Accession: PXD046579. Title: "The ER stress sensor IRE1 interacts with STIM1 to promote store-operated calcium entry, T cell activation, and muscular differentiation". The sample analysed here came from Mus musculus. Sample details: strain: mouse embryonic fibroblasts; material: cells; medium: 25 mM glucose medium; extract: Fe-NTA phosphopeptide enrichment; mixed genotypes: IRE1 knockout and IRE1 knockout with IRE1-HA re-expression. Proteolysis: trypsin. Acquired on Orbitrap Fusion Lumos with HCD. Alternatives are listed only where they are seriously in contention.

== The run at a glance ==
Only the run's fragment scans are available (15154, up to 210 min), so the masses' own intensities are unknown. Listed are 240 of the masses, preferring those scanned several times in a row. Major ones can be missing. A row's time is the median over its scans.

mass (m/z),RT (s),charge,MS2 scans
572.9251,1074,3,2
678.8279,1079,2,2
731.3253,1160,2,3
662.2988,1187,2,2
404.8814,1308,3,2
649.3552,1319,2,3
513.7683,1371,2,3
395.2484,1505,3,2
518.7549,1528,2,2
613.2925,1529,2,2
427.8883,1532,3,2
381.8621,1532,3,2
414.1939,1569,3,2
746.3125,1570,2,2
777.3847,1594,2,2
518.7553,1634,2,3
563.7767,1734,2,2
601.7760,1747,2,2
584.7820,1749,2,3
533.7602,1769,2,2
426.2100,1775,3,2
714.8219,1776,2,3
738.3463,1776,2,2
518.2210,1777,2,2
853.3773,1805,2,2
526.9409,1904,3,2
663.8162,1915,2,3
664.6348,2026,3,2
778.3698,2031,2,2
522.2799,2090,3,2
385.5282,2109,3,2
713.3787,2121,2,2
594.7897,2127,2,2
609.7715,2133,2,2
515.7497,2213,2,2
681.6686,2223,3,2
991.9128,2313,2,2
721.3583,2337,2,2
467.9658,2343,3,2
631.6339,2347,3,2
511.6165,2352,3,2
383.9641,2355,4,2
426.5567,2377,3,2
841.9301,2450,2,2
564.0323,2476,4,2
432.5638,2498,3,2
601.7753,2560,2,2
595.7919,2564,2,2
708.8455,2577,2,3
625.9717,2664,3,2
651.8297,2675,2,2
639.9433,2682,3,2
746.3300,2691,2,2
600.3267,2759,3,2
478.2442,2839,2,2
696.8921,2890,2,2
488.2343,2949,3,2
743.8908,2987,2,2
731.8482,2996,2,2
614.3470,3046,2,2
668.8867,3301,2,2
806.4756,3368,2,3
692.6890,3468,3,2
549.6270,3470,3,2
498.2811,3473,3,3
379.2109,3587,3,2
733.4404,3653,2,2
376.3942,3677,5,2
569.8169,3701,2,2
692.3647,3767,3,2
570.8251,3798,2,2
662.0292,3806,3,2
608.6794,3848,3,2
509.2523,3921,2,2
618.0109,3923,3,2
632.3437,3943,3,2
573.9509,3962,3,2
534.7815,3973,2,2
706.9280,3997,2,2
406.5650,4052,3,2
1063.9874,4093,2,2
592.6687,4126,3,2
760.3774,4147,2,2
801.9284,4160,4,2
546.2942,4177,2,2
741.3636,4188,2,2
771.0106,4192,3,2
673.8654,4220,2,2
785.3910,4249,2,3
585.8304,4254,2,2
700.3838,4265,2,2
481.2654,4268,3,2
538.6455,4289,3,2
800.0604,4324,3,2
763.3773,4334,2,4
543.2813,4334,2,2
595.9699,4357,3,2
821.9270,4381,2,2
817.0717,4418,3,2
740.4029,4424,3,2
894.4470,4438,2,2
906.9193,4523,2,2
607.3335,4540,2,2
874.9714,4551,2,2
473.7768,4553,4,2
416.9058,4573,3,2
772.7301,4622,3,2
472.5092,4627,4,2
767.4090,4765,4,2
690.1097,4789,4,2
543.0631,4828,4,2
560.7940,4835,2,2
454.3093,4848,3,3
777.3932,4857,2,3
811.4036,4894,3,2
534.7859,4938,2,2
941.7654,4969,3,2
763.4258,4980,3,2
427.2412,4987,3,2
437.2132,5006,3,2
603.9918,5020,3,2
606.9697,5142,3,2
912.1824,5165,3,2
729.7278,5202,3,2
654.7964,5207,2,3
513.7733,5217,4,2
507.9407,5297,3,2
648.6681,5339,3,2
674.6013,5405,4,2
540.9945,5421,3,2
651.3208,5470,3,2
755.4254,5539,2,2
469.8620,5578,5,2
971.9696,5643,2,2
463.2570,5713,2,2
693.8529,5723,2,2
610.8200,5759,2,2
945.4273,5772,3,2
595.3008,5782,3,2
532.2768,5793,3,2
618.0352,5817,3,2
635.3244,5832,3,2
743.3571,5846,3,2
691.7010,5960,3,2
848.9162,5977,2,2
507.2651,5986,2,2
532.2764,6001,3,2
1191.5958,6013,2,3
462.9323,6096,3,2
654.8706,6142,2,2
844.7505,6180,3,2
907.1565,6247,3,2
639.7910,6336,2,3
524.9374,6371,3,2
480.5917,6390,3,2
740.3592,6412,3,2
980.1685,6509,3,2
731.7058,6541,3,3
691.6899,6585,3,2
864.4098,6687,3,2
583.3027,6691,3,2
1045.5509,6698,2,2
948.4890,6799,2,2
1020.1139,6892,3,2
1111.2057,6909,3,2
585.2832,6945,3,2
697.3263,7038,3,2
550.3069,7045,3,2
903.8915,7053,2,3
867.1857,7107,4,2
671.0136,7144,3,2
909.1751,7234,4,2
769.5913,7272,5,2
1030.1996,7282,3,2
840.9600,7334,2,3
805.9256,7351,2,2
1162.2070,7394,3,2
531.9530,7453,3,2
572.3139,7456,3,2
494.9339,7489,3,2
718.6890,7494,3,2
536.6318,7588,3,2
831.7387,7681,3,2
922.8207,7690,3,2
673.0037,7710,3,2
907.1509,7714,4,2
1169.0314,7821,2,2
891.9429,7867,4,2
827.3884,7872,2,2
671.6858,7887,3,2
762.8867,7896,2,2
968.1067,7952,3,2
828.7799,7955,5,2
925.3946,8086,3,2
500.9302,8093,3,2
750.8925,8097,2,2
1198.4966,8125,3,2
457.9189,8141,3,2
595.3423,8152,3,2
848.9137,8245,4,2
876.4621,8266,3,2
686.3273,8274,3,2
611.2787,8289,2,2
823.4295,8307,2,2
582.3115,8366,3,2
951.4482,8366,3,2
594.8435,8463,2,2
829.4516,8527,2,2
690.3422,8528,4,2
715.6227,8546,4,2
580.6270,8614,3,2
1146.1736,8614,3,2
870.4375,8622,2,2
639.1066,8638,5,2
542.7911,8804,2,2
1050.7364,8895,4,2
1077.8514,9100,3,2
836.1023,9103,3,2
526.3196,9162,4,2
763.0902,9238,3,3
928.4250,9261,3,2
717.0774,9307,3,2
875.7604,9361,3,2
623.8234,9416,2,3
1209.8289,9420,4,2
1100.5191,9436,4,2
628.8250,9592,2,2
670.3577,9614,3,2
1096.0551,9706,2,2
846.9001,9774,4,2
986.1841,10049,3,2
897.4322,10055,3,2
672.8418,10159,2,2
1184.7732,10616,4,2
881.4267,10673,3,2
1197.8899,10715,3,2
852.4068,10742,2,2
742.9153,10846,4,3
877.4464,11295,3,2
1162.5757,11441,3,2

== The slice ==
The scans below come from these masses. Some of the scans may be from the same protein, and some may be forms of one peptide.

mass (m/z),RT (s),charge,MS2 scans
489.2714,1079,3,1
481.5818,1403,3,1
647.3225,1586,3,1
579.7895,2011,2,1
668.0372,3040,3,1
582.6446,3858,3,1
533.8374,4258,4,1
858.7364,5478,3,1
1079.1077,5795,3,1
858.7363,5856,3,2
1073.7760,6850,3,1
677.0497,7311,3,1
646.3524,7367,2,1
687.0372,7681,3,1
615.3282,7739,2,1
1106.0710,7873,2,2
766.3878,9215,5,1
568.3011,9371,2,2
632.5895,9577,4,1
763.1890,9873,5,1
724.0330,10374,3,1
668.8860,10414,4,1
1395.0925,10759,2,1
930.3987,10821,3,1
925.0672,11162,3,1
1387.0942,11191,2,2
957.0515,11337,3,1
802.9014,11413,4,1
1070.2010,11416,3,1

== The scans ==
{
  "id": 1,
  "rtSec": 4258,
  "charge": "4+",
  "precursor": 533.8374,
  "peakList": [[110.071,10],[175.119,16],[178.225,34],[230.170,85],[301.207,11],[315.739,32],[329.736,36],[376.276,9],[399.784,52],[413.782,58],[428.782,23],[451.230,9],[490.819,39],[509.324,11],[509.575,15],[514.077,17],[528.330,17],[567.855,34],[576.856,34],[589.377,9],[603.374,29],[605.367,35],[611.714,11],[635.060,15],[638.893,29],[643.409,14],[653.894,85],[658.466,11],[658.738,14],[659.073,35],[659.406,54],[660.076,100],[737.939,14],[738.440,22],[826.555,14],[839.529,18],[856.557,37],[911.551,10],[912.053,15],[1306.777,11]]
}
Matches:
#1 (tmt)-AK(tmt)PAPGPGAAPVAGK(tmt)R | 99%
Fragment ions:
* 175.119 = y1
* 856.557 = y6
* 428.782 = y6²⁺
* 528.330 = y9²⁺
* 576.856 = y10²⁺
* 605.367 = y11²⁺
* 1306.777 = y12
* 653.894 = y12²⁺
* 737.939 = y14²⁺
* 301.207 = b1
* 658.466 = b2
* 329.736 = b2²⁺
* 826.555 = b4
* 413.782 = b4²⁺
* 490.819 = b6²⁺
* 567.855 = b8²⁺
* 603.374 = b9²⁺
* 638.893 = b10²⁺
* 643.409 = y4-NH3
* 839.529 = y6-NH3
* 451.230 = internal PGPGAA
* 230.170 = cleaved tag
* 738.440 = y14²⁺ iso1

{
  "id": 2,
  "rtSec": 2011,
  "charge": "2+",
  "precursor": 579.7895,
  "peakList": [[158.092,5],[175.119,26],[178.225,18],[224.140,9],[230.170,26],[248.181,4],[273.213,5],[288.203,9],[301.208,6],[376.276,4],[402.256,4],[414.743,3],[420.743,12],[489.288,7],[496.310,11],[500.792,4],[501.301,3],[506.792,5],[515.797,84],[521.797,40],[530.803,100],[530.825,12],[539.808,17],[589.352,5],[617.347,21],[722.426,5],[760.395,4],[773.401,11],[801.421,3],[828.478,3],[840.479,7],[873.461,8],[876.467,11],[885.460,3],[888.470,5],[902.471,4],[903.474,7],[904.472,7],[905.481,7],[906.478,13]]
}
Matches:
#1 (tmt)-ATSQSS(ph)IR | 65%
#2 (tmt)-ATSQS(ph)SIR | 30%
Positional isomers that this scan does not fully resolve.
Fragment ions, taking the likeliest candidate:
* 175.119 = y1
* 288.203 = y2
* 301.208 = b1
* 402.256 = b2
* 489.288 = b3
* 617.347 = b4
* 158.092 = y1-NH3
* 760.395 = y7-H3PO4
* 773.401 = b6-H3PO4
* 273.213 = a1
* 589.352 = a4
* 530.803 = p-H3PO4²⁺
* 230.170 = cleaved tag

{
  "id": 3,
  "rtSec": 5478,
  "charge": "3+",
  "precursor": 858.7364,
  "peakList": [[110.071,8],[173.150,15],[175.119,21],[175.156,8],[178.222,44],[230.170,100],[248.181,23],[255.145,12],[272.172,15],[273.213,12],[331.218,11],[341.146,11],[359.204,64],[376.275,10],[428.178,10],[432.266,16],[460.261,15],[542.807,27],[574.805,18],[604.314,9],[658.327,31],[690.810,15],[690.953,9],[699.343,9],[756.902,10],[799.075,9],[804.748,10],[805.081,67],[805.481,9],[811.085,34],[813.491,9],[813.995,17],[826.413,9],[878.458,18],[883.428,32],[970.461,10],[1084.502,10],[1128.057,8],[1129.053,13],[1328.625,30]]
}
Matches:
#1 (tmt)-TEM(ox)DK(tmt)S(ph)PFNSPSPQDSPR | 99%
Fragment ions:
* 175.119 = y1
* 272.172 = y2
* 359.204 = y3
* 699.343 = y6
* 883.428 = y8
* 970.461 = y9
* 1084.502 = y10
* 1328.625 = y12
* 331.218 = b1
* 460.261 = b2
* 255.145 = y2-NH3
* 658.327 = b4-CH4SO
* 574.805 = b6-H3PO4²⁺
* 432.266 = a2
* 341.146 = internal PQD
* 428.178 = internal SPQD
* 230.170 = cleaved tag

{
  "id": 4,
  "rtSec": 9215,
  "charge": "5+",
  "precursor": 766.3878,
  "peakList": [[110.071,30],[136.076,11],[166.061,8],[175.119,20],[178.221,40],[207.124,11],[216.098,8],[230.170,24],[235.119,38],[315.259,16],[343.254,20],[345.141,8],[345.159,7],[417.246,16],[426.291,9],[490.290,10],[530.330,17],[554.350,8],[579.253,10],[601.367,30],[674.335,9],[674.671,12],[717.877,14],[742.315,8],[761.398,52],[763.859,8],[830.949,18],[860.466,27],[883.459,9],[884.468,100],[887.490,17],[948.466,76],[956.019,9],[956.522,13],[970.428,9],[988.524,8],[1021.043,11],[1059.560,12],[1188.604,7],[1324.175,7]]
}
Matches:
#1 (tmt)-IM(ox)QNTDPHSQEYVEHLK(tmt)DEAQVC(cam)AIIER | 99%
Fragment ions:
* 175.119 = y1
* 417.246 = y3
* 530.330 = y4
* 601.367 = y5
* 761.398 = y6
* 860.466 = y7
* 988.524 = y8
* 1059.560 = y9
* 1188.604 = y10
* 830.949 = y12²⁺
* 887.490 = y13²⁺
* 956.019 = y14²⁺
* 343.254 = b1
* 490.290 = b2
* 948.466 = b6
* 763.859 = b11²⁺
* 426.291 = b2-CH4SO
* 554.350 = b3-CH4SO
* 884.468 = b6-CH4SO
* 315.259 = a1
* 207.124 = internal PH-CO
* 216.098 = internal NT
* 235.119 = internal PH
* 345.141 = internal SQE
* 345.159 = internal C(cam)AI
* 579.253 = internal PHSQE
* 742.315 = internal PHSQEY
* 110.071 = immonium H
* 136.076 = immonium Y
* 230.170 = cleaved tag
* 956.522 = y14²⁺ iso1

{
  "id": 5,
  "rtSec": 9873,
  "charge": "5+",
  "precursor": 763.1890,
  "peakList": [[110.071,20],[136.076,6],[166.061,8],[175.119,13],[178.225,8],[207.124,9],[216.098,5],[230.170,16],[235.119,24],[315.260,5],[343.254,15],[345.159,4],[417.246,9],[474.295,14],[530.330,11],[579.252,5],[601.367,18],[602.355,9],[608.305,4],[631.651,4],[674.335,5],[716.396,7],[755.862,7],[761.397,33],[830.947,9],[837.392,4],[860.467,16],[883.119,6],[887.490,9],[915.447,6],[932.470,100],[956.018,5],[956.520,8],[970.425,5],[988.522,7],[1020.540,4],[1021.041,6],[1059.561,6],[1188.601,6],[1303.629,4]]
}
Compared with scan 4, the neutral mass is about 15.99 Da lighter. Shared peaks include scan 4's y6, y7, y8, y9, y10, y12²⁺, y13²⁺ and y14²⁺. Moved by the same mass, divided by the ion's charge: scan 4's b2 to 474.295, b6 to 932.470, b11²⁺ to 755.862.
Matches:
#1 (tmt)-IMQNTDPHSQEYVEHLK(tmt)DEAQVC(cam)AIIER | 99%
Fragment ions:
* 175.119 = y1
* 417.246 = y3
* 530.330 = y4
* 601.367 = y5
* 761.397 = y6
* 860.467 = y7
* 988.522 = y8
* 1059.561 = y9
* 1188.601 = y10
* 1303.629 = y11
* 830.947 = y12²⁺
* 887.490 = y13²⁺
* 956.018 = y14²⁺
* 1020.540 = y15²⁺
* 343.254 = b1
* 474.295 = b2
* 602.355 = b3
* 716.396 = b4
* 932.470 = b6
* 755.862 = b11²⁺
* 837.392 = b12²⁺
* 915.447 = b6-NH3
* 315.260 = a1
* 207.124 = internal PH-CO
* 216.098 = internal NT
* 235.119 = internal PH
* 345.159 = internal C(cam)AI
* 579.252 = internal PHSQE
* 110.071 = immonium H
* 136.076 = immonium Y
* 230.170 = cleaved tag
* 956.520 = y14²⁺ iso1
* 1021.041 = y15²⁺ iso1

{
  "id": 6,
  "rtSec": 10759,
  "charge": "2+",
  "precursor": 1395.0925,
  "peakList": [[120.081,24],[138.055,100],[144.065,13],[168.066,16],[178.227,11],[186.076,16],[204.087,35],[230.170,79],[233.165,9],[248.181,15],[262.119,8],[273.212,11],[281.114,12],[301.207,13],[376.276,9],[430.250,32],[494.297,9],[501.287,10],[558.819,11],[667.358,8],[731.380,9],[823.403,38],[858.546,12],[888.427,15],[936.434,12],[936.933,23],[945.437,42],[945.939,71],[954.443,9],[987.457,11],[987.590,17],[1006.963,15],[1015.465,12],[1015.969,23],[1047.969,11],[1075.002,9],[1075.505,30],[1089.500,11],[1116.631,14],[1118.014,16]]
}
Matches:
#1 (tmt)-AEAK(tmt)EESEES(ph)DEDM(ox)GFGLFD | 80%
#2 (tmt)-AEAK(tmt)EES(ph)EESDEDM(ox)GFGLFD | 5%
Positional isomers that this scan does not fully resolve.
Fragment ions, taking the likeliest candidate:
* 281.114 = y2
* 301.207 = b1
* 430.250 = b2
* 501.287 = b3
* 858.546 = b4
* 987.590 = b5
* 1116.631 = b6
* 823.403 = b11-H3PO4²⁺
* 945.437 = b13-H3PO4²⁺
* 273.212 = a1
* 262.119 = internal GFG
* 120.081 = immonium F
* 230.170 = cleaved tag
* 945.939 = b13-H3PO4²⁺ iso1

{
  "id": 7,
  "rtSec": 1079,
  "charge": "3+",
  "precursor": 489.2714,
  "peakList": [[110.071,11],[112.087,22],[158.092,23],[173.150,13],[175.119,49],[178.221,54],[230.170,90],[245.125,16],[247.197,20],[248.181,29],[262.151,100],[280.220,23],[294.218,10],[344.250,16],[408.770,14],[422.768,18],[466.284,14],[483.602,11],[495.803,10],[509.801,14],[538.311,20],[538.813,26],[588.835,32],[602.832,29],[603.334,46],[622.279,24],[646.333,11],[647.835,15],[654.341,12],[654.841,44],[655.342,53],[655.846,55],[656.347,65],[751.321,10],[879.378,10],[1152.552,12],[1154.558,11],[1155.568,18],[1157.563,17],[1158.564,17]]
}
Matches:
#1 (tmt)-K(tmt)QESSGESR | 99%
Fragment ions:
* 175.119 = y1
* 262.151 = y2
* 622.279 = y6
* 751.321 = y7
* 879.378 = y8
* 294.218 = b1²⁺
* 422.768 = b3²⁺
* 466.284 = b4²⁺
* 509.801 = b5²⁺
* 538.311 = b6²⁺
* 602.832 = b7²⁺
* 158.092 = y1-NH3
* 245.125 = y2-NH3
* 112.087 = immonium R-NH3
* 230.170 = cleaved tag
* 538.813 = b6²⁺ iso1

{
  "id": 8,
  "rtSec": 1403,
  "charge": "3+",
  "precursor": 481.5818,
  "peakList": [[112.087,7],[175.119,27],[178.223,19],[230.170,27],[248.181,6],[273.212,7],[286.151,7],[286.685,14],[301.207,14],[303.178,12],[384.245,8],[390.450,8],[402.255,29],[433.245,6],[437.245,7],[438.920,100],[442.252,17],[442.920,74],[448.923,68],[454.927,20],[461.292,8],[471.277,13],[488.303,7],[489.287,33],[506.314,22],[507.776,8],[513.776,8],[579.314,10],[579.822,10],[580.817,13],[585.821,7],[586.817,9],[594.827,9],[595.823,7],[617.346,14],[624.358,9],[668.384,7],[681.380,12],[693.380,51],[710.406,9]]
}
Matches:
#1 (tmt)-ATSQSS(ph)IRQR | 70%
#2 (tmt)-ATSQS(ph)SIRQR | 30%
Positional isomers that this scan does not fully resolve.
Fragment ions, taking the likeliest candidate:
* 175.119 = y1
* 303.178 = y2
* 286.685 = y4²⁺
* 301.207 = b1
* 402.255 = b2
* 489.287 = b3
* 617.346 = b4
* 286.151 = y2-NH3
* 442.252 = y3-NH3
* 384.245 = b2-H2O
* 471.277 = b3-H2O
* 585.821 = b9-H3PO4²⁺
* 273.212 = a1
* 461.292 = a3
* 448.923 = p-H3PO4³⁺
* 112.087 = immonium R-NH3
* 230.170 = cleaved tag

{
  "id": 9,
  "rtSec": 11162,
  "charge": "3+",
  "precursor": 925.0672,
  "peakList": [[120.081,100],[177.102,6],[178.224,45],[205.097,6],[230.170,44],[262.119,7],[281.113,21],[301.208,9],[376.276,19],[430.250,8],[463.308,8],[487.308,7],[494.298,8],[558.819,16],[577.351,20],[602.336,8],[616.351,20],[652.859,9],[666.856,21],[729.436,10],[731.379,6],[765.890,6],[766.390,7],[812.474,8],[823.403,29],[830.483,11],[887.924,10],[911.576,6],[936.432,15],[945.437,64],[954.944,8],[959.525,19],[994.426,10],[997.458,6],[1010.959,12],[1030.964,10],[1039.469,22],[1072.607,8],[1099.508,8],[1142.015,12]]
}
Matches:
#1 (tmt)-AEAK(tmt)EESEES(ph)DEDMGFGLFD | 99%
Fragment ions:
* 281.113 = y2
* 301.208 = b1
* 430.250 = b2
* 494.298 = b5²⁺
* 558.819 = b6²⁺
* 602.336 = b7²⁺
* 666.856 = b8²⁺
* 731.379 = b9²⁺
* 994.426 = b13²⁺
* 765.890 = b10-H3PO4²⁺
* 823.403 = b11-H3PO4²⁺
* 887.924 = b12-H3PO4²⁺
* 945.437 = b13-H3PO4²⁺
* 1010.959 = b14-H3PO4²⁺
* 1039.469 = b15-H3PO4²⁺
* 177.102 = internal GF-CO
* 205.097 = internal GF
* 262.119 = internal GFG
* 487.308 = internal K(tmt)E
* 616.351 = internal K(tmt)EE
* 120.081 = immonium F
* 230.170 = cleaved tag
* 766.390 = b10-H3PO4²⁺ iso1

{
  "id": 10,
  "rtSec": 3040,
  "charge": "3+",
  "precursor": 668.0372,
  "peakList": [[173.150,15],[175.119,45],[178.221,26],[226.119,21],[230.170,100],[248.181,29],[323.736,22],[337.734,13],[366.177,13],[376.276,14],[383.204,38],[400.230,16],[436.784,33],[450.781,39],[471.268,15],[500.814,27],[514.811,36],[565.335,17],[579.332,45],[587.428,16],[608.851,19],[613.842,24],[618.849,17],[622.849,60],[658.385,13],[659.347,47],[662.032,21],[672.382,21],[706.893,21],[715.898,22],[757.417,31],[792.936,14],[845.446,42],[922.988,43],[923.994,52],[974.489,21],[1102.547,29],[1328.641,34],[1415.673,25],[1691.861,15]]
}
Matches:
#1 (tmt)-K(tmt)SPEQESVSTAPQR | 99%
Fragment ions:
* 175.119 = y1
* 400.230 = y3
* 471.268 = y4
* 659.347 = y6
* 845.446 = y8
* 974.489 = y9
* 1102.547 = y10
* 1328.641 = y12
* 1415.673 = y13
* 587.428 = b1
* 337.734 = b2²⁺
* 450.781 = b4²⁺
* 514.811 = b5²⁺
* 579.332 = b6²⁺
* 622.849 = b7²⁺
* 672.382 = b8²⁺
* 715.898 = b9²⁺
* 383.204 = y3-NH3
* 613.842 = b7-H2O²⁺
* 706.893 = b9-H2O²⁺
* 757.417 = b10-H2O²⁺
* 792.936 = b11-H2O²⁺
* 662.032 = p-H2O³⁺
* 226.119 = internal PQ
* 230.170 = cleaved tag

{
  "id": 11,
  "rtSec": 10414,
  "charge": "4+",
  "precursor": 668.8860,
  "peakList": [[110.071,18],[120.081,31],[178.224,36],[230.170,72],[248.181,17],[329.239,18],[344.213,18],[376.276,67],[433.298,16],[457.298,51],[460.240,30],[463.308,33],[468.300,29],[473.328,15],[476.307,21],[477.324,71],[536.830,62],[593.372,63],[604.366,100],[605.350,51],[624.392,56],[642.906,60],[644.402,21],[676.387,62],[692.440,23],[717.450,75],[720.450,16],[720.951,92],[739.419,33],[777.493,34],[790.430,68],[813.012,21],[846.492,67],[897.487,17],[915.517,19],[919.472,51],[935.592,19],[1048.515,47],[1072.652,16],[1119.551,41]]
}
Matches:
#1 (tmt)-VFEANEEALGVVLHK(tmt)DSK(tmt) | 99%
Fragment ions:
* 376.276 = y1
* 463.308 = y2
* 935.592 = y4
* 468.300 = y4²⁺
* 1072.652 = y5
* 536.830 = y5²⁺
* 593.372 = y6²⁺
* 642.906 = y7²⁺
* 692.440 = y8²⁺
* 720.951 = y9²⁺
* 777.493 = y10²⁺
* 813.012 = y11²⁺
* 329.239 = b1
* 476.307 = b2
* 605.350 = b3
* 676.387 = b4
* 790.430 = b5
* 919.472 = b6
* 1048.515 = b7
* 1119.551 = b8
* 110.071 = immonium H
* 120.081 = immonium F
* 230.170 = cleaved tag

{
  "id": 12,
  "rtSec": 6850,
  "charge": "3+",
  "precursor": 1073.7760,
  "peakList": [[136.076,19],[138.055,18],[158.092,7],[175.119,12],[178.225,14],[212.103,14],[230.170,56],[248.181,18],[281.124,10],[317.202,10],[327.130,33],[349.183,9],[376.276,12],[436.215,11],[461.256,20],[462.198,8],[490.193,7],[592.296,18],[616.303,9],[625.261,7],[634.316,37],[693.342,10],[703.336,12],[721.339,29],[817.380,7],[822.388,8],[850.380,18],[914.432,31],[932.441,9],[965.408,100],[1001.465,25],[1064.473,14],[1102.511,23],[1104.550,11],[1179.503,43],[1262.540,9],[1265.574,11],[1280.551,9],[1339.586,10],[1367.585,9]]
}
Matches:
#1 (tmt)-SGSMEEDVDTSPGGDYYTSPNS(ph)PTSSSR | 99%
Fragment ions:
* 175.119 = y1
* 349.183 = y3
* 436.215 = y4
* 634.316 = y6
* 317.202 = b1
* 461.256 = b3
* 592.296 = b4
* 721.339 = b5
* 850.380 = b6
* 965.408 = b7
* 1064.473 = b8
* 1179.503 = b9
* 1280.551 = b10
* 1367.585 = b11
* 158.092 = y1-NH3
* 616.303 = y6-H2O
* 817.380 = y8-H3PO4
* 914.432 = y9-H3PO4
* 1001.465 = y10-H3PO4
* 1102.511 = y11-H3PO4
* 1265.574 = y12-H3PO4
* 1262.540 = b10-H2O
* 693.342 = a5
* 822.388 = a6
* 1339.586 = a11
* 212.103 = internal PN
* 327.130 = internal PGGD
* 490.193 = internal PGGDY
* 136.076 = immonium Y
* 230.170 = cleaved tag

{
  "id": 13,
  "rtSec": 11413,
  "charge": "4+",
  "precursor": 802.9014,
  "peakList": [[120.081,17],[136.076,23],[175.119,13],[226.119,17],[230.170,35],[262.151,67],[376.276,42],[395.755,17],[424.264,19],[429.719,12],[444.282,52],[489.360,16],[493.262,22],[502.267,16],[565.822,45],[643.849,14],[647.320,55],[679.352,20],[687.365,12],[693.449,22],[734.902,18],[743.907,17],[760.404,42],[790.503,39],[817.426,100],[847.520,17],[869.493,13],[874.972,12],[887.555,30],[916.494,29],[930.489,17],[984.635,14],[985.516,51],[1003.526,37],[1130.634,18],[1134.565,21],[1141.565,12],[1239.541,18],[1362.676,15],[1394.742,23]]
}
Matches:
#1 (tmt)-SESGGLGVSMVEYVLSSS(ph)PADK(tmt)LDSR | 75%
#2 (tmt)-SESGGLGVSMVEYVLSS(ph)SPADK(tmt)LDSR | 20%
Positional isomers that this scan does not fully resolve.
Fragment ions, taking the likeliest candidate:
* 175.119 = y1
* 262.151 = y2
* 847.520 = y5
* 424.264 = y5²⁺
* 1130.634 = y8
* 565.822 = y8²⁺
* 647.320 = b5
* 760.404 = b6
* 817.426 = b7
* 916.494 = b8
* 1003.526 = b9
* 1134.565 = b10
* 1362.676 = b12
* 643.849 = y10-H3PO4²⁺
* 687.365 = y11-H3PO4²⁺
* 743.907 = y12-H3PO4²⁺
* 874.972 = y14-H3PO4²⁺
* 985.516 = b9-H2O
* 869.493 = internal PADK(tmt)LD
* 136.076 = immonium Y
* 230.170 = cleaved tag

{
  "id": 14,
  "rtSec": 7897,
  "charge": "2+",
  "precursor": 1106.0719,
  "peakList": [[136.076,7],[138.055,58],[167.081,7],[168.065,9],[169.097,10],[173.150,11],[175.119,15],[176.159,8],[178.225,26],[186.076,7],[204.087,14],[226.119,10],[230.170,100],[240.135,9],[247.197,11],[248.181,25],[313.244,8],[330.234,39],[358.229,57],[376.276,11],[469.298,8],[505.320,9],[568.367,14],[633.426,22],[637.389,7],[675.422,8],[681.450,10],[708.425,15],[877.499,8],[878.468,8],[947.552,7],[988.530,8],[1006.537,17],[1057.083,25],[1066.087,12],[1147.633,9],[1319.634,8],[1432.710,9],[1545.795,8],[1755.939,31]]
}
Matches:
#1 (tmt)-QPLLLS(ph)EDEEDTK(tmt)R | 99%
Fragment ions:
* 175.119 = y1
* 633.426 = y3
* 877.499 = y5
* 1006.537 = y6
* 358.229 = b1
* 568.367 = b3
* 681.450 = b4
* 988.530 = y6-H2O
* 1319.634 = y9-H3PO4
* 1432.710 = y10-H3PO4
* 1545.795 = y11-H3PO4
* 1755.939 = y13-H3PO4
* 878.468 = y13-H3PO4²⁺
* 330.234 = a1
* 1057.083 = p-H3PO4²⁺
* 230.170 = cleaved tag
Further peaks fit a co-eluting peptide: (tmt)-APAPAAPAAAEPQAEAPAAAASSEQSVAVK(tmt)E (3+), giving b3 469.298, y2 505.320, b5 637.389, y4 675.422, b6 708.425, b9 947.552, b11 1147.633

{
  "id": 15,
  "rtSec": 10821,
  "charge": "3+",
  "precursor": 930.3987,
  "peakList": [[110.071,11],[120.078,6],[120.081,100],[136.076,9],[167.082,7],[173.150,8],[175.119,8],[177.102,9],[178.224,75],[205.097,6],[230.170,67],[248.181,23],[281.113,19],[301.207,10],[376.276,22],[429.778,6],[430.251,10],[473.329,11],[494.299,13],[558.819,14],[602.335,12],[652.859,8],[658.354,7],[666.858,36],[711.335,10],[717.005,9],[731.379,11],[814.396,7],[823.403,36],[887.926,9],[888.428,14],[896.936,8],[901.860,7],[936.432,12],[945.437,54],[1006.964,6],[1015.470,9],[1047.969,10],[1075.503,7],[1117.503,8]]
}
Relative to scan 9, the neutral mass is about 15.99 Da heavier. Shared peaks include scan 9's b1, b2, b5²⁺, b6²⁺, b7²⁺, b8²⁺, b9²⁺ and y2.
Matches:
#1 (tmt)-AEAK(tmt)EESEES(ph)DEDM(ox)GFGLFD | 99%
Fragment ions:
* 281.113 = y2
* 301.207 = b1
* 430.251 = b2
* 429.778 = b4²⁺
* 494.299 = b5²⁺
* 558.819 = b6²⁺
* 602.335 = b7²⁺
* 666.858 = b8²⁺
* 731.379 = b9²⁺
* 823.403 = b11-H3PO4²⁺
* 887.926 = b12-H3PO4²⁺
* 945.437 = b13-H3PO4²⁺
* 177.102 = internal GF-CO
* 205.097 = internal GF
* 120.081 = immonium F
* 230.170 = cleaved tag
* 888.428 = b12-H3PO4²⁺ iso1

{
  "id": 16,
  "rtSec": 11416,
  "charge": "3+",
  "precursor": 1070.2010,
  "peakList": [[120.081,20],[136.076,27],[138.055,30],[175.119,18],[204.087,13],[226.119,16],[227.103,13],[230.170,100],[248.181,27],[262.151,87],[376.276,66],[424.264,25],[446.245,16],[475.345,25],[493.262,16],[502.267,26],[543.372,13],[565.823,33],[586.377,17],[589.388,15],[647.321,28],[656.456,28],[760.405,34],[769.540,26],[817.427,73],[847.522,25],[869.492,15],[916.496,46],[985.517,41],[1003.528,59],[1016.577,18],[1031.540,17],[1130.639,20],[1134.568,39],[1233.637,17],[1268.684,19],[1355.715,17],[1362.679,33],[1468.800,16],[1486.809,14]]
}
Matches:
#1 (tmt)-SESGGLGVSMVEYVLSSS(ph)PADK(tmt)LDSR | 75%
#2 (tmt)-SESGGLGVSMVEYVLSS(ph)SPADK(tmt)LDSR | 15%
#3 (tmt)-SESGGLGVSMVEYVLS(ph)SSPADK(tmt)LDSR | 10%
Positional isomers that this scan does not fully resolve.
Fragment ions, taking the likeliest candidate:
* 175.119 = y1
* 262.151 = y2
* 847.522 = y5
* 424.264 = y5²⁺
* 1130.639 = y8
* 565.823 = y8²⁺
* 446.245 = b2
* 647.321 = b5
* 760.405 = b6
* 817.427 = b7
* 916.496 = b8
* 1003.528 = b9
* 1134.568 = b10
* 1233.637 = b11
* 1362.679 = b12
* 1486.809 = y12-H3PO4
* 985.517 = b9-H2O
* 586.377 = internal DK(tmt)L
* 869.492 = internal PADK(tmt)LD
* 136.076 = immonium Y
* 230.170 = cleaved tag

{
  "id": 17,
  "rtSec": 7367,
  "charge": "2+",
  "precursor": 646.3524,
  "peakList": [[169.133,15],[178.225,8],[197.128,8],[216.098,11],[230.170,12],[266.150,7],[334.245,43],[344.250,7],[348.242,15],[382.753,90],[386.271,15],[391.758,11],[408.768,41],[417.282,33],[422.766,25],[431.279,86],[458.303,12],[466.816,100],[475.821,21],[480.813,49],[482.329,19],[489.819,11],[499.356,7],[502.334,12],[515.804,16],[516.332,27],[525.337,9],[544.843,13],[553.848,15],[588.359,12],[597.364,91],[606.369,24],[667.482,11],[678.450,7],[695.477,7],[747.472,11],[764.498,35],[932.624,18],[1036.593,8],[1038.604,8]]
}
Matches:
#1 (tmt)-RLPVS(ph)PVAGS | 99%
Fragment ions:
* 386.271 = b1
* 499.356 = b2
* 695.477 = b4
* 216.098 = y3-H2O
* 482.329 = b2-NH3
* 678.450 = b4-NH3
* 764.498 = b5-H3PO4
* 382.753 = b5-H3PO4²⁺
* 431.279 = b6-H3PO4²⁺
* 480.813 = b7-H3PO4²⁺
* 516.332 = b8-H3PO4²⁺
* 544.843 = b9-H3PO4²⁺
* 667.482 = a4
* 597.364 = p-H3PO4²⁺
* 169.133 = internal PV-CO
* 197.128 = internal PV
* 230.170 = cleaved tag

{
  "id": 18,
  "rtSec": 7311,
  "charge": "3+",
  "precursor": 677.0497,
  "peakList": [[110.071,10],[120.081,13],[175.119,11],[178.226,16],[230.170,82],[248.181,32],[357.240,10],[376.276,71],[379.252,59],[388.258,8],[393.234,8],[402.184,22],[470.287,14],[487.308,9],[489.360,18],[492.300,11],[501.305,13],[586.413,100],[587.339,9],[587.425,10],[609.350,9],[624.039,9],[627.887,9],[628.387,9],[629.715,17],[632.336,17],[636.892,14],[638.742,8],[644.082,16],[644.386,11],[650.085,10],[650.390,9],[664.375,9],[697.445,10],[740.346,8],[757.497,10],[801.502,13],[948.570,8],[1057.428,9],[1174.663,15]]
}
Matches:
#1 (tmt)-K(tmt)TS(ph)PEFSQPLK(tmt) | 95%
Fragment ions:
* 376.276 = y1
* 489.360 = y2
* 586.413 = y3
* 801.502 = y5
* 948.570 = y6
* 1174.663 = y8
* 587.425 = b1
* 697.445 = y4-NH3
* 757.497 = b3-H3PO4
* 379.252 = b3-H3PO4²⁺
* 492.300 = b5-H3PO4²⁺
* 609.350 = b7-H3PO4²⁺
* 644.386 = p-H3PO4³⁺
* 120.081 = immonium F
* 230.170 = cleaved tag

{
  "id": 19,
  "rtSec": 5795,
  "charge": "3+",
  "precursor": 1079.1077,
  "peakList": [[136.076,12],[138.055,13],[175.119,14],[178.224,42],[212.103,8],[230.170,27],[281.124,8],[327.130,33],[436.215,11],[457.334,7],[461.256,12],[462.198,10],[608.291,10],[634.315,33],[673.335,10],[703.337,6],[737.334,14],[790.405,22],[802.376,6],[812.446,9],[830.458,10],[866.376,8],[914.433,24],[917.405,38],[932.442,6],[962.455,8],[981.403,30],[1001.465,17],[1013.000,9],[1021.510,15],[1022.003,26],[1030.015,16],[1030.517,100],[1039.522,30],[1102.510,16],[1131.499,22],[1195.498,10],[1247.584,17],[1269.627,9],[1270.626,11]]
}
Against scan 12, this peptide measures about 16.00 Da heavier. The peaks in common include that scan's b3, y1, y4 and y6. Moved by the same mass: that scan's b4 to 608.291, b5 to 737.334, b6 to 866.376, b7 to 981.403, b9 to 1195.498.
Matches:
#1 (tmt)-SGSM(ox)EEDVDTSPGGDYYTSPNS(ph)PTSSSR | 80%
#2 (tmt)-SGSM(ox)EEDVDTSPGGDYYTS(ph)PNSPTSSSR | 10%
Positional isomers that this scan does not fully resolve.
Fragment ions, taking the likeliest candidate:
* 175.119 = y1
* 436.215 = y4
* 634.315 = y6
* 461.256 = b3
* 608.291 = b4
* 737.334 = b5
* 866.376 = b6
* 981.403 = b7
* 1195.498 = b9
* 703.337 = y7-H3PO4
* 914.433 = y9-H3PO4
* 1001.465 = y10-H3PO4
* 1102.510 = y11-H3PO4
* 673.335 = b5-CH4SO
* 802.376 = b6-CH4SO
* 917.405 = b7-CH4SO
* 1131.499 = b9-CH4SO
* 212.103 = internal PGG
* 327.130 = internal PGGD
* 136.076 = immonium Y
* 230.170 = cleaved tag

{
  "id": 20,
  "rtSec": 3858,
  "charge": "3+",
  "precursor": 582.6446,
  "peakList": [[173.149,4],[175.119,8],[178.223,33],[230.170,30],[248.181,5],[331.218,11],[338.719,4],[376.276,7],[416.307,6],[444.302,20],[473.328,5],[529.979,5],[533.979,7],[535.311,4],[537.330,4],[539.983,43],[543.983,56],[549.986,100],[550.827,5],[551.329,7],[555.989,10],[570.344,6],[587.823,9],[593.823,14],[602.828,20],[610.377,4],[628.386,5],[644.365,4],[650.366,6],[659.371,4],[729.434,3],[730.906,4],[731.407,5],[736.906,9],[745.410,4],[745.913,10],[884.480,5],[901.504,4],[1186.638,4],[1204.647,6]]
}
Matches:
#1 (tmt)-TLPSTSSS(ph)GSK(tmt)R | 35%
#2 (tmt)-TLPSTS(ph)SSGSK(tmt)R | 30%
#3 (tmt)-TLPSTSS(ph)SGSK(tmt)R | 25%
#4 (tmt)-TLPSTSSSGS(ph)K(tmt)R | 5%
Positional isomers that this scan does not fully resolve.
Fragment ions, taking the likeliest candidate:
* 175.119 = y1
* 338.719 = y4²⁺
* 331.218 = b1
* 444.302 = b2
* 628.386 = b4
* 729.434 = b5
* 1204.647 = y10-H3PO4
* 602.828 = y10-H3PO4²⁺
* 659.371 = y11-H3PO4²⁺
* 610.377 = b4-H2O
* 416.307 = a2
* 549.986 = p-H3PO4³⁺
* 230.170 = cleaved tag

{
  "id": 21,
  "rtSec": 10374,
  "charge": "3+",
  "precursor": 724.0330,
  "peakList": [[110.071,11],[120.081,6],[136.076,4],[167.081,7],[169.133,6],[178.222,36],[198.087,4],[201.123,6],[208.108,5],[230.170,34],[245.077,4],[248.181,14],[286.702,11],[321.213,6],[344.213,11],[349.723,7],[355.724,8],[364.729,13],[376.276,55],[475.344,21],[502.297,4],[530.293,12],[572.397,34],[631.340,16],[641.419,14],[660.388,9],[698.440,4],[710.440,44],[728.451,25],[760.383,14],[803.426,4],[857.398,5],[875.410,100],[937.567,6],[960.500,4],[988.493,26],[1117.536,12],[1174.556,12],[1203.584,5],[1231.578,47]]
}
Matches:
#1 (tmt)-NWTEDIEGGISS(ph)PVK(tmt) | 99%
Fragment ions:
* 376.276 = y1
* 475.344 = y2
* 572.397 = y3
* 286.702 = y3²⁺
* 344.213 = b1
* 530.293 = b2
* 631.340 = b3
* 760.383 = b4
* 875.410 = b5
* 988.493 = b6
* 1117.536 = b7
* 1174.556 = b8
* 1231.578 = b9
* 641.419 = y4-H3PO4
* 321.213 = y4-H3PO4²⁺
* 728.451 = y5-H3PO4
* 364.729 = y5-H3PO4²⁺
* 857.398 = b5-H2O
* 502.297 = a2
* 960.500 = a6
* 1203.584 = a9
* 201.123 = internal IS
* 245.077 = internal ED
* 230.170 = cleaved tag

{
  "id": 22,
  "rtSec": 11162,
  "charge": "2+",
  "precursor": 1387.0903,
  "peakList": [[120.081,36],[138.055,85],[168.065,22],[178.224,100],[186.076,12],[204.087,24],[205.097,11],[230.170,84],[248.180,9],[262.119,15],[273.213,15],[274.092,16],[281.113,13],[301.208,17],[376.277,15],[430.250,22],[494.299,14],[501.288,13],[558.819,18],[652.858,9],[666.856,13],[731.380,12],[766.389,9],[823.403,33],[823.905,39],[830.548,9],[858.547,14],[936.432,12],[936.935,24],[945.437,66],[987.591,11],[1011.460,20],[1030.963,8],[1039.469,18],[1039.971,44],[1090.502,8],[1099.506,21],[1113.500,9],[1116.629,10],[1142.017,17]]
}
The same neutral mass as scan 9, at another charge and at about the same time. Recurring here: scan 9's b1, b2 and y2.
Matches:
#1 (tmt)-AEAK(tmt)EESEES(ph)DEDMGFGLFD | 95%
Fragment ions:
* 281.113 = y2
* 301.208 = b1
* 430.250 = b2
* 501.288 = b3
* 858.547 = b4
* 987.591 = b5
* 1116.629 = b6
* 823.403 = b11-H3PO4²⁺
* 945.437 = b13-H3PO4²⁺
* 1039.469 = b15-H3PO4²⁺
* 273.213 = a1
* 830.548 = a4
* 262.119 = internal GFG
* 120.081 = immonium F
* 230.170 = cleaved tag
* 823.905 = b11-H3PO4²⁺ iso1
* 1039.971 = b15-H3PO4²⁺ iso1

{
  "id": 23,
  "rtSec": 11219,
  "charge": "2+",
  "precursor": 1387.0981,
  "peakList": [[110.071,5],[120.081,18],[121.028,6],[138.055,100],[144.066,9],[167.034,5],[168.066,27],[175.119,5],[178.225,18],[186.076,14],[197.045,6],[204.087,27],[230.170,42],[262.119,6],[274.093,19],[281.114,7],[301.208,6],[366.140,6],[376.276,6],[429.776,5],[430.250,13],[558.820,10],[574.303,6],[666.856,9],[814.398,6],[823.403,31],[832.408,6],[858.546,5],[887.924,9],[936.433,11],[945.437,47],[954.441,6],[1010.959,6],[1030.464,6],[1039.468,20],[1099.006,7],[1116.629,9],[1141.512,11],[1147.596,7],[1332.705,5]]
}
The same neutral mass as scan 9, at another charge. Recurring here: scan 9's b1, b2 and y2.
Matches:
#1 (tmt)-AEAK(tmt)EESEES(ph)DEDMGFGLFD | 98%
Fragment ions:
* 281.114 = y2
* 301.208 = b1
* 430.250 = b2
* 858.546 = b4
* 1116.629 = b6
* 1332.705 = b8
* 823.403 = b11-H3PO4²⁺
* 887.924 = b12-H3PO4²⁺
* 945.437 = b13-H3PO4²⁺
* 1010.959 = b14-H3PO4²⁺
* 1039.468 = b15-H3PO4²⁺
* 1141.512 = b17-H3PO4²⁺
* 262.119 = internal GFG
* 120.081 = immonium F
* 230.170 = cleaved tag

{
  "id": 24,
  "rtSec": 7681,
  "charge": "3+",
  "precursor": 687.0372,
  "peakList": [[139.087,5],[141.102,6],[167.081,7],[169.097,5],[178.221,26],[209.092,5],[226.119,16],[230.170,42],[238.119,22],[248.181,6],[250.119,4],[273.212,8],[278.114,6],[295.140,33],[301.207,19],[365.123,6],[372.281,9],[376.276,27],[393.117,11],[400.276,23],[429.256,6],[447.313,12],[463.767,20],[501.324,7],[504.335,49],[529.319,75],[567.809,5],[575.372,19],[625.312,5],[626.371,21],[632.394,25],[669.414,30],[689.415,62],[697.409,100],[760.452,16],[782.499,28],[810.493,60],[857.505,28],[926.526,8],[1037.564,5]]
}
Matches:
#1 (tmt)-AVEPALPQS(ph)PAGGAGAK(tmt) | 99%
Fragment ions:
* 376.276 = y1
* 447.313 = y2
* 504.335 = y3
* 575.372 = y4
* 632.394 = y5
* 689.415 = y6
* 760.452 = y7
* 857.505 = y8
* 429.256 = y8²⁺
* 625.312 = y11²⁺
* 301.207 = b1
* 400.276 = b2
* 529.319 = b3
* 626.371 = b4
* 697.409 = b5
* 810.493 = b6
* 926.526 = y9-H3PO4
* 463.767 = y9-H3PO4²⁺
* 273.212 = a1
* 372.281 = a2
* 501.324 = a3
* 669.414 = a5
* 782.499 = a6
* 141.102 = internal PA-CO
* 169.097 = internal PA
* 226.119 = internal PQ
* 393.117 = internal PQS(ph)
* 230.170 = cleaved tag

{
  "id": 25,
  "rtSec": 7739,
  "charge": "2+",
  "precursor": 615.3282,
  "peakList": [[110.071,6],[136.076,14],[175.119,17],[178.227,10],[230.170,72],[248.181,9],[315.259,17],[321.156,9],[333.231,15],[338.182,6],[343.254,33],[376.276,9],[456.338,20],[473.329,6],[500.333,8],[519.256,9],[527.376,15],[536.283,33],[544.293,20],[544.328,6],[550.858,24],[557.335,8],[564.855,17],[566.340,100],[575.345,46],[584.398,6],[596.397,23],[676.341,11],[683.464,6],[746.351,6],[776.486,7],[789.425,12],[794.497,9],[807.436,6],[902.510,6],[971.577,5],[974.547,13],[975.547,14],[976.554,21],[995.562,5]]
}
Matches:
#1 (tmt)-LLAS(ph)PTYR | 99%
Fragment ions:
* 175.119 = y1
* 338.182 = y2
* 536.283 = y4
* 343.254 = b1
* 456.338 = b2
* 527.376 = b3
* 321.156 = y2-NH3
* 519.256 = y4-NH3
* 676.341 = y6-H3PO4
* 789.425 = y7-H3PO4
* 596.397 = b4-H3PO4
* 794.497 = b6-H3PO4
* 315.259 = a1
* 566.340 = p-H3PO4²⁺
* 136.076 = immonium Y
* 230.170 = cleaved tag

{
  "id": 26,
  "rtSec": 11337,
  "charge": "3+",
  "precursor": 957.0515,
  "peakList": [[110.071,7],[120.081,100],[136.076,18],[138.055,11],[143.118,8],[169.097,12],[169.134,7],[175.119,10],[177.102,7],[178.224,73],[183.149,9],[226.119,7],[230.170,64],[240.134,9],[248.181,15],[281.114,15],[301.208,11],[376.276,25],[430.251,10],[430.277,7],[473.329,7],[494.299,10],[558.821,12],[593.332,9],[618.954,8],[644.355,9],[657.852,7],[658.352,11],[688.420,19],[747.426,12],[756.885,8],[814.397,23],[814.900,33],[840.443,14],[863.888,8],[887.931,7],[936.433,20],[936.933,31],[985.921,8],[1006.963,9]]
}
Against scan 15, this peptide measures about 79.96 Da heavier. The peaks in common include scan 15's b1, b2, b5²⁺, b6²⁺ and y2.
Matches:
#1 (tmt)-AEAK(tmt)EES(ph)EES(ph)DEDM(ox)GFGLFD | 90%
Fragment ions:
* 281.114 = y2
* 301.208 = b1
* 430.251 = b2
* 494.299 = b5²⁺
* 558.821 = b6²⁺
* 593.332 = b7-H3PO4²⁺
* 657.852 = b8-H3PO4²⁺
* 120.081 = immonium F
* 230.170 = cleaved tag
* 658.352 = b8-H3PO4²⁺ iso1

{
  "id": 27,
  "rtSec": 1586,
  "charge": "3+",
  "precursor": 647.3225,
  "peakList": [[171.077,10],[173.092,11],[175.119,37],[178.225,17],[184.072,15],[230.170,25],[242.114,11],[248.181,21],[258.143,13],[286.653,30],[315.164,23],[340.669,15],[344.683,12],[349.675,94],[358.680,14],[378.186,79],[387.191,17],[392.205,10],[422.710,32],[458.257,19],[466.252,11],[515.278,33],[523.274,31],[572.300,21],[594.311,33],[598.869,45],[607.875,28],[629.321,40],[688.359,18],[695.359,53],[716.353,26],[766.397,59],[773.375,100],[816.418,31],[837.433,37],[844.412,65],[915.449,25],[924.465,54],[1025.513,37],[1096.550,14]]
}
Matches:
#1 (tmt)-GGGGGGGSGAATSAATAGGPHR | 99%
Fragment ions:
* 175.119 = y1
* 466.252 = y4
* 523.274 = y5
* 594.311 = y6
* 695.359 = y7
* 766.397 = y8
* 837.433 = y9
* 924.465 = y10
* 1025.513 = y11
* 1096.550 = y12
* 458.257 = b4
* 515.278 = b5
* 572.300 = b6
* 629.321 = b7
* 716.353 = b8
* 773.375 = b9
* 844.412 = b10
* 915.449 = b11
* 392.205 = y3-NH3
* 688.359 = a8
* 816.418 = a10
* 173.092 = internal AT
* 315.164 = internal AATA
* 230.170 = cleaved tag

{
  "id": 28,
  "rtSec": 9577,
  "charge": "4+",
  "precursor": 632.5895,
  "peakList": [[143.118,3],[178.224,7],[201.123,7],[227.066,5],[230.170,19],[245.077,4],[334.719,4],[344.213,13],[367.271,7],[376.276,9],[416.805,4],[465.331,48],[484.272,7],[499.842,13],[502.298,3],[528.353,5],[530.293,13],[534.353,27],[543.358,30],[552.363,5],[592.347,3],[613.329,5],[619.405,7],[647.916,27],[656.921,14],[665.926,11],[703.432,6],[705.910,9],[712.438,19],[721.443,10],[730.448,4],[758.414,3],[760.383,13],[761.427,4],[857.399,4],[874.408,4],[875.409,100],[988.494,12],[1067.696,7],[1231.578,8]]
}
Compared with scan 21, this peptide measures about 357.25 Da heavier. The peaks in common include that scan's b1, b2, b4, b5, b6, b9 and y1. Moved by the same mass, divided by the ion's charge: scan 21's y3²⁺ to 465.331 (y4²⁺ here).
Matches:
#1 (tmt)-NWTEDIEGGISS(ph)PVK(tmt)K(tmt) | 98%
Fragment ions:
* 376.276 = y1
* 367.271 = y2²⁺
* 416.805 = y3²⁺
* 465.331 = y4²⁺
* 592.347 = y6²⁺
* 705.910 = y9²⁺
* 344.213 = b1
* 530.293 = b2
* 760.383 = b4
* 875.409 = b5
* 988.494 = b6
* 1231.578 = b9
* 499.842 = y5-H3PO4²⁺
* 543.358 = y6-H3PO4²⁺
* 656.921 = y9-H3PO4²⁺
* 721.443 = y10-H3PO4²⁺
* 761.427 = y10-H2O²⁺
* 613.329 = b3-H2O
* 857.399 = b5-H2O
* 502.298 = a2
* 201.123 = internal IS
* 227.066 = internal ED-H2O
* 245.077 = internal ED
* 230.170 = cleaved tag

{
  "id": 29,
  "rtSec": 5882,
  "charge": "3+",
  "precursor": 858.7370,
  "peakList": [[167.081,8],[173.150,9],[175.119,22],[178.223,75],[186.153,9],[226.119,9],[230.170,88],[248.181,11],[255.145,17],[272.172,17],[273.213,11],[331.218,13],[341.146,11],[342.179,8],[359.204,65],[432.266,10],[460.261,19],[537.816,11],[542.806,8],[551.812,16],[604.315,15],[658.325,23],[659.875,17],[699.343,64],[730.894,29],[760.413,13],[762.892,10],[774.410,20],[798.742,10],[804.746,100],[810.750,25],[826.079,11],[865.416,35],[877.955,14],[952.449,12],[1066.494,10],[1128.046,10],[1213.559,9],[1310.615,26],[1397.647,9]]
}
Same precursor as scan 3, but 7 min later. A modification may sit on another residue here, which would move the fragments between the two sites. The peaks in common include scan 3's b1, b2, y1, y2, y3 and y6.
Matches:
#1 (tmt)-TEM(ox)DK(tmt)SPFNSPS(ph)PQDSPR | 98%
Fragment ions:
* 175.119 = y1
* 272.172 = y2
* 359.204 = y3
* 699.343 = y6
* 331.218 = b1
* 460.261 = b2
* 762.892 = b9²⁺
* 255.145 = y2-NH3
* 342.179 = y3-NH3
* 865.416 = y8-H3PO4
* 952.449 = y9-H3PO4
* 1066.494 = y10-H3PO4
* 1213.559 = y11-H3PO4
* 1310.615 = y12-H3PO4
* 1397.647 = y13-H3PO4
* 877.955 = y14-H3PO4²⁺
* 658.325 = b4-CH4SO
* 432.266 = a2
* 826.079 = p-H3PO4³⁺
* 226.119 = internal PQ
* 341.146 = internal PQD
* 230.170 = cleaved tag

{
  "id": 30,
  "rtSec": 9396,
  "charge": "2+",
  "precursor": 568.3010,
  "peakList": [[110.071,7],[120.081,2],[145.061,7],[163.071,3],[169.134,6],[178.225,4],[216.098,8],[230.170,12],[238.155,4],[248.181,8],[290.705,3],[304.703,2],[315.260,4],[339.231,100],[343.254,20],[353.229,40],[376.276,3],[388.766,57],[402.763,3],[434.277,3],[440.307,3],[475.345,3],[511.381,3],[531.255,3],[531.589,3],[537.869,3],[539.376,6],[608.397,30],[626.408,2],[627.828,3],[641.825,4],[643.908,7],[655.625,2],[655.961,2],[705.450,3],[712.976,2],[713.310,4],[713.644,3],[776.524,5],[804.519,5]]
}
Matches:
#1 (tmt)-LPVS(ph)PVAGS | 99%
Fragment ions:
* 163.071 = y2
* 343.254 = b1
* 440.307 = b2
* 539.376 = b3
* 145.061 = y2-H2O
* 216.098 = y3-H2O
* 608.397 = b4-H3PO4
* 705.450 = b5-H3PO4
* 804.519 = b6-H3PO4
* 315.260 = a1
* 511.381 = a3
* 230.170 = cleaved tag

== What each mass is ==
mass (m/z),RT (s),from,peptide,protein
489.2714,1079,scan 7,(tmt)-K(tmt)QESSGESR,Eif3c
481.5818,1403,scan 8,(tmt)-ATSQSS(ph)IRQR (site uncertain),Tmx1
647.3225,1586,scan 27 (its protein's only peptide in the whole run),(tmt)-GGGGGGGSGAATSAATAGGPHR,Ifrd1 (rests on one peptide)
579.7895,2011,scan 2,(tmt)-ATSQSS(ph)IR (site uncertain),Tmx1
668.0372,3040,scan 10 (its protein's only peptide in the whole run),(tmt)-K(tmt)SPEQESVSTAPQR,Spart (rests on one peptide)
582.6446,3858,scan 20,(tmt)-TLPSTSSS(ph)GSK(tmt)R (site uncertain),Nfic
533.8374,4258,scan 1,(tmt)-AK(tmt)PAPGPGAAPVAGK(tmt)R,Rrp9
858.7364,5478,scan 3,(tmt)-TEM(ox)DK(tmt)S(ph)PFNSPSPQDSPR,Nfic
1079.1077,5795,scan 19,(tmt)-SGSM(ox)EEDVDTSPGGDYYTSPNS(ph)PTSSSR (site uncertain),Nfic
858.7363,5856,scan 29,(tmt)-TEM(ox)DK(tmt)SPFNSPS(ph)PQDSPR,Nfic
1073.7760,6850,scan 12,(tmt)-SGSMEEDVDTSPGGDYYTSPNS(ph)PTSSSR,Nfic
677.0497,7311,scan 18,(tmt)-K(tmt)TS(ph)PEFSQPLK(tmt),Tmx1
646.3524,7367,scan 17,(tmt)-RLPVS(ph)PVAGS,Rrp9
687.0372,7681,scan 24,(tmt)-AVEPALPQS(ph)PAGGAGAK(tmt),Slx9
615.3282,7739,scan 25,(tmt)-LLAS(ph)PTYR,Slx9
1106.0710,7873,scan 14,(tmt)-QPLLLS(ph)EDEEDTK(tmt)R,Eif3c
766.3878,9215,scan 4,(tmt)-IM(ox)QNTDPHSQEYVEHLK(tmt)DEAQVC(cam)AIIER,Eif3c
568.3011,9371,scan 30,(tmt)-LPVS(ph)PVAGS,Rrp9
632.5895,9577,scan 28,(tmt)-NWTEDIEGGISS(ph)PVK(tmt)K(tmt),Nfic
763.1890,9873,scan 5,(tmt)-IMQNTDPHSQEYVEHLK(tmt)DEAQVC(cam)AIIER,Eif3c
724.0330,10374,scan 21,(tmt)-NWTEDIEGGISS(ph)PVK(tmt),Nfic
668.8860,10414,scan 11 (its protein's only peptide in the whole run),(tmt)-VFEANEEALGVVLHK(tmt)DSK(tmt),Timm44 (rests on one peptide)
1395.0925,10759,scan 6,(tmt)-AEAK(tmt)EESEES(ph)DEDM(ox)GFGLFD (site uncertain),Rplp0
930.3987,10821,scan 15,(tmt)-AEAK(tmt)EESEES(ph)DEDM(ox)GFGLFD,Rplp0
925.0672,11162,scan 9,(tmt)-AEAK(tmt)EESEES(ph)DEDMGFGLFD,Rplp0
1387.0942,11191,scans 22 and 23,(tmt)-AEAK(tmt)EESEES(ph)DEDMGFGLFD,Rplp0
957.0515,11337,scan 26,(tmt)-AEAK(tmt)EES(ph)EES(ph)DEDM(ox)GFGLFD,Rplp0
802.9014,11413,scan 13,(tmt)-SESGGLGVSMVEYVLSSS(ph)PADK(tmt)LDSR (site uncertain),Pum2
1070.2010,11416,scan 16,(tmt)-SESGGLGVSMVEYVLSSS(ph)PADK(tmt)LDSR (site uncertain),Pum2

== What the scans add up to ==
- Scans 1, 17 and 30: 3 peptides of U3 small nucleolar RNA-interacting protein 2 (Rrp9, Q91WM3). These scans cover residues 11-26 and 466-475 of its 475 residues.
- Scans 2, 8 and 18: 3 peptides of Thioredoxin-related transmembrane protein 1 (Tmx1, Q8VBT0). These scans cover residues 221-231 and 258-267 of its 278 residues.
- Scans 3, 12, 19, 20, 21, 28 and 29: 5 peptides of Nuclear factor 1 C-type (Nfic, P70255). These scans cover residues 270-281 and 284-345 of its 439 residues.
- Scans 4, 5, 7 and 14: 3 peptides of Eukaryotic translation initiation factor 3 subunit C (Eif3c, Q8R1B4). These scans cover residues 34-47, 200-208 and 456-483 of its 911 residues.
- Scans 24 and 25: 2 peptides of Ribosome biogenesis protein SLX9 homolog (Slx9, P58468). These scans cover residues 30-46 and 189-196 of its 219 residues.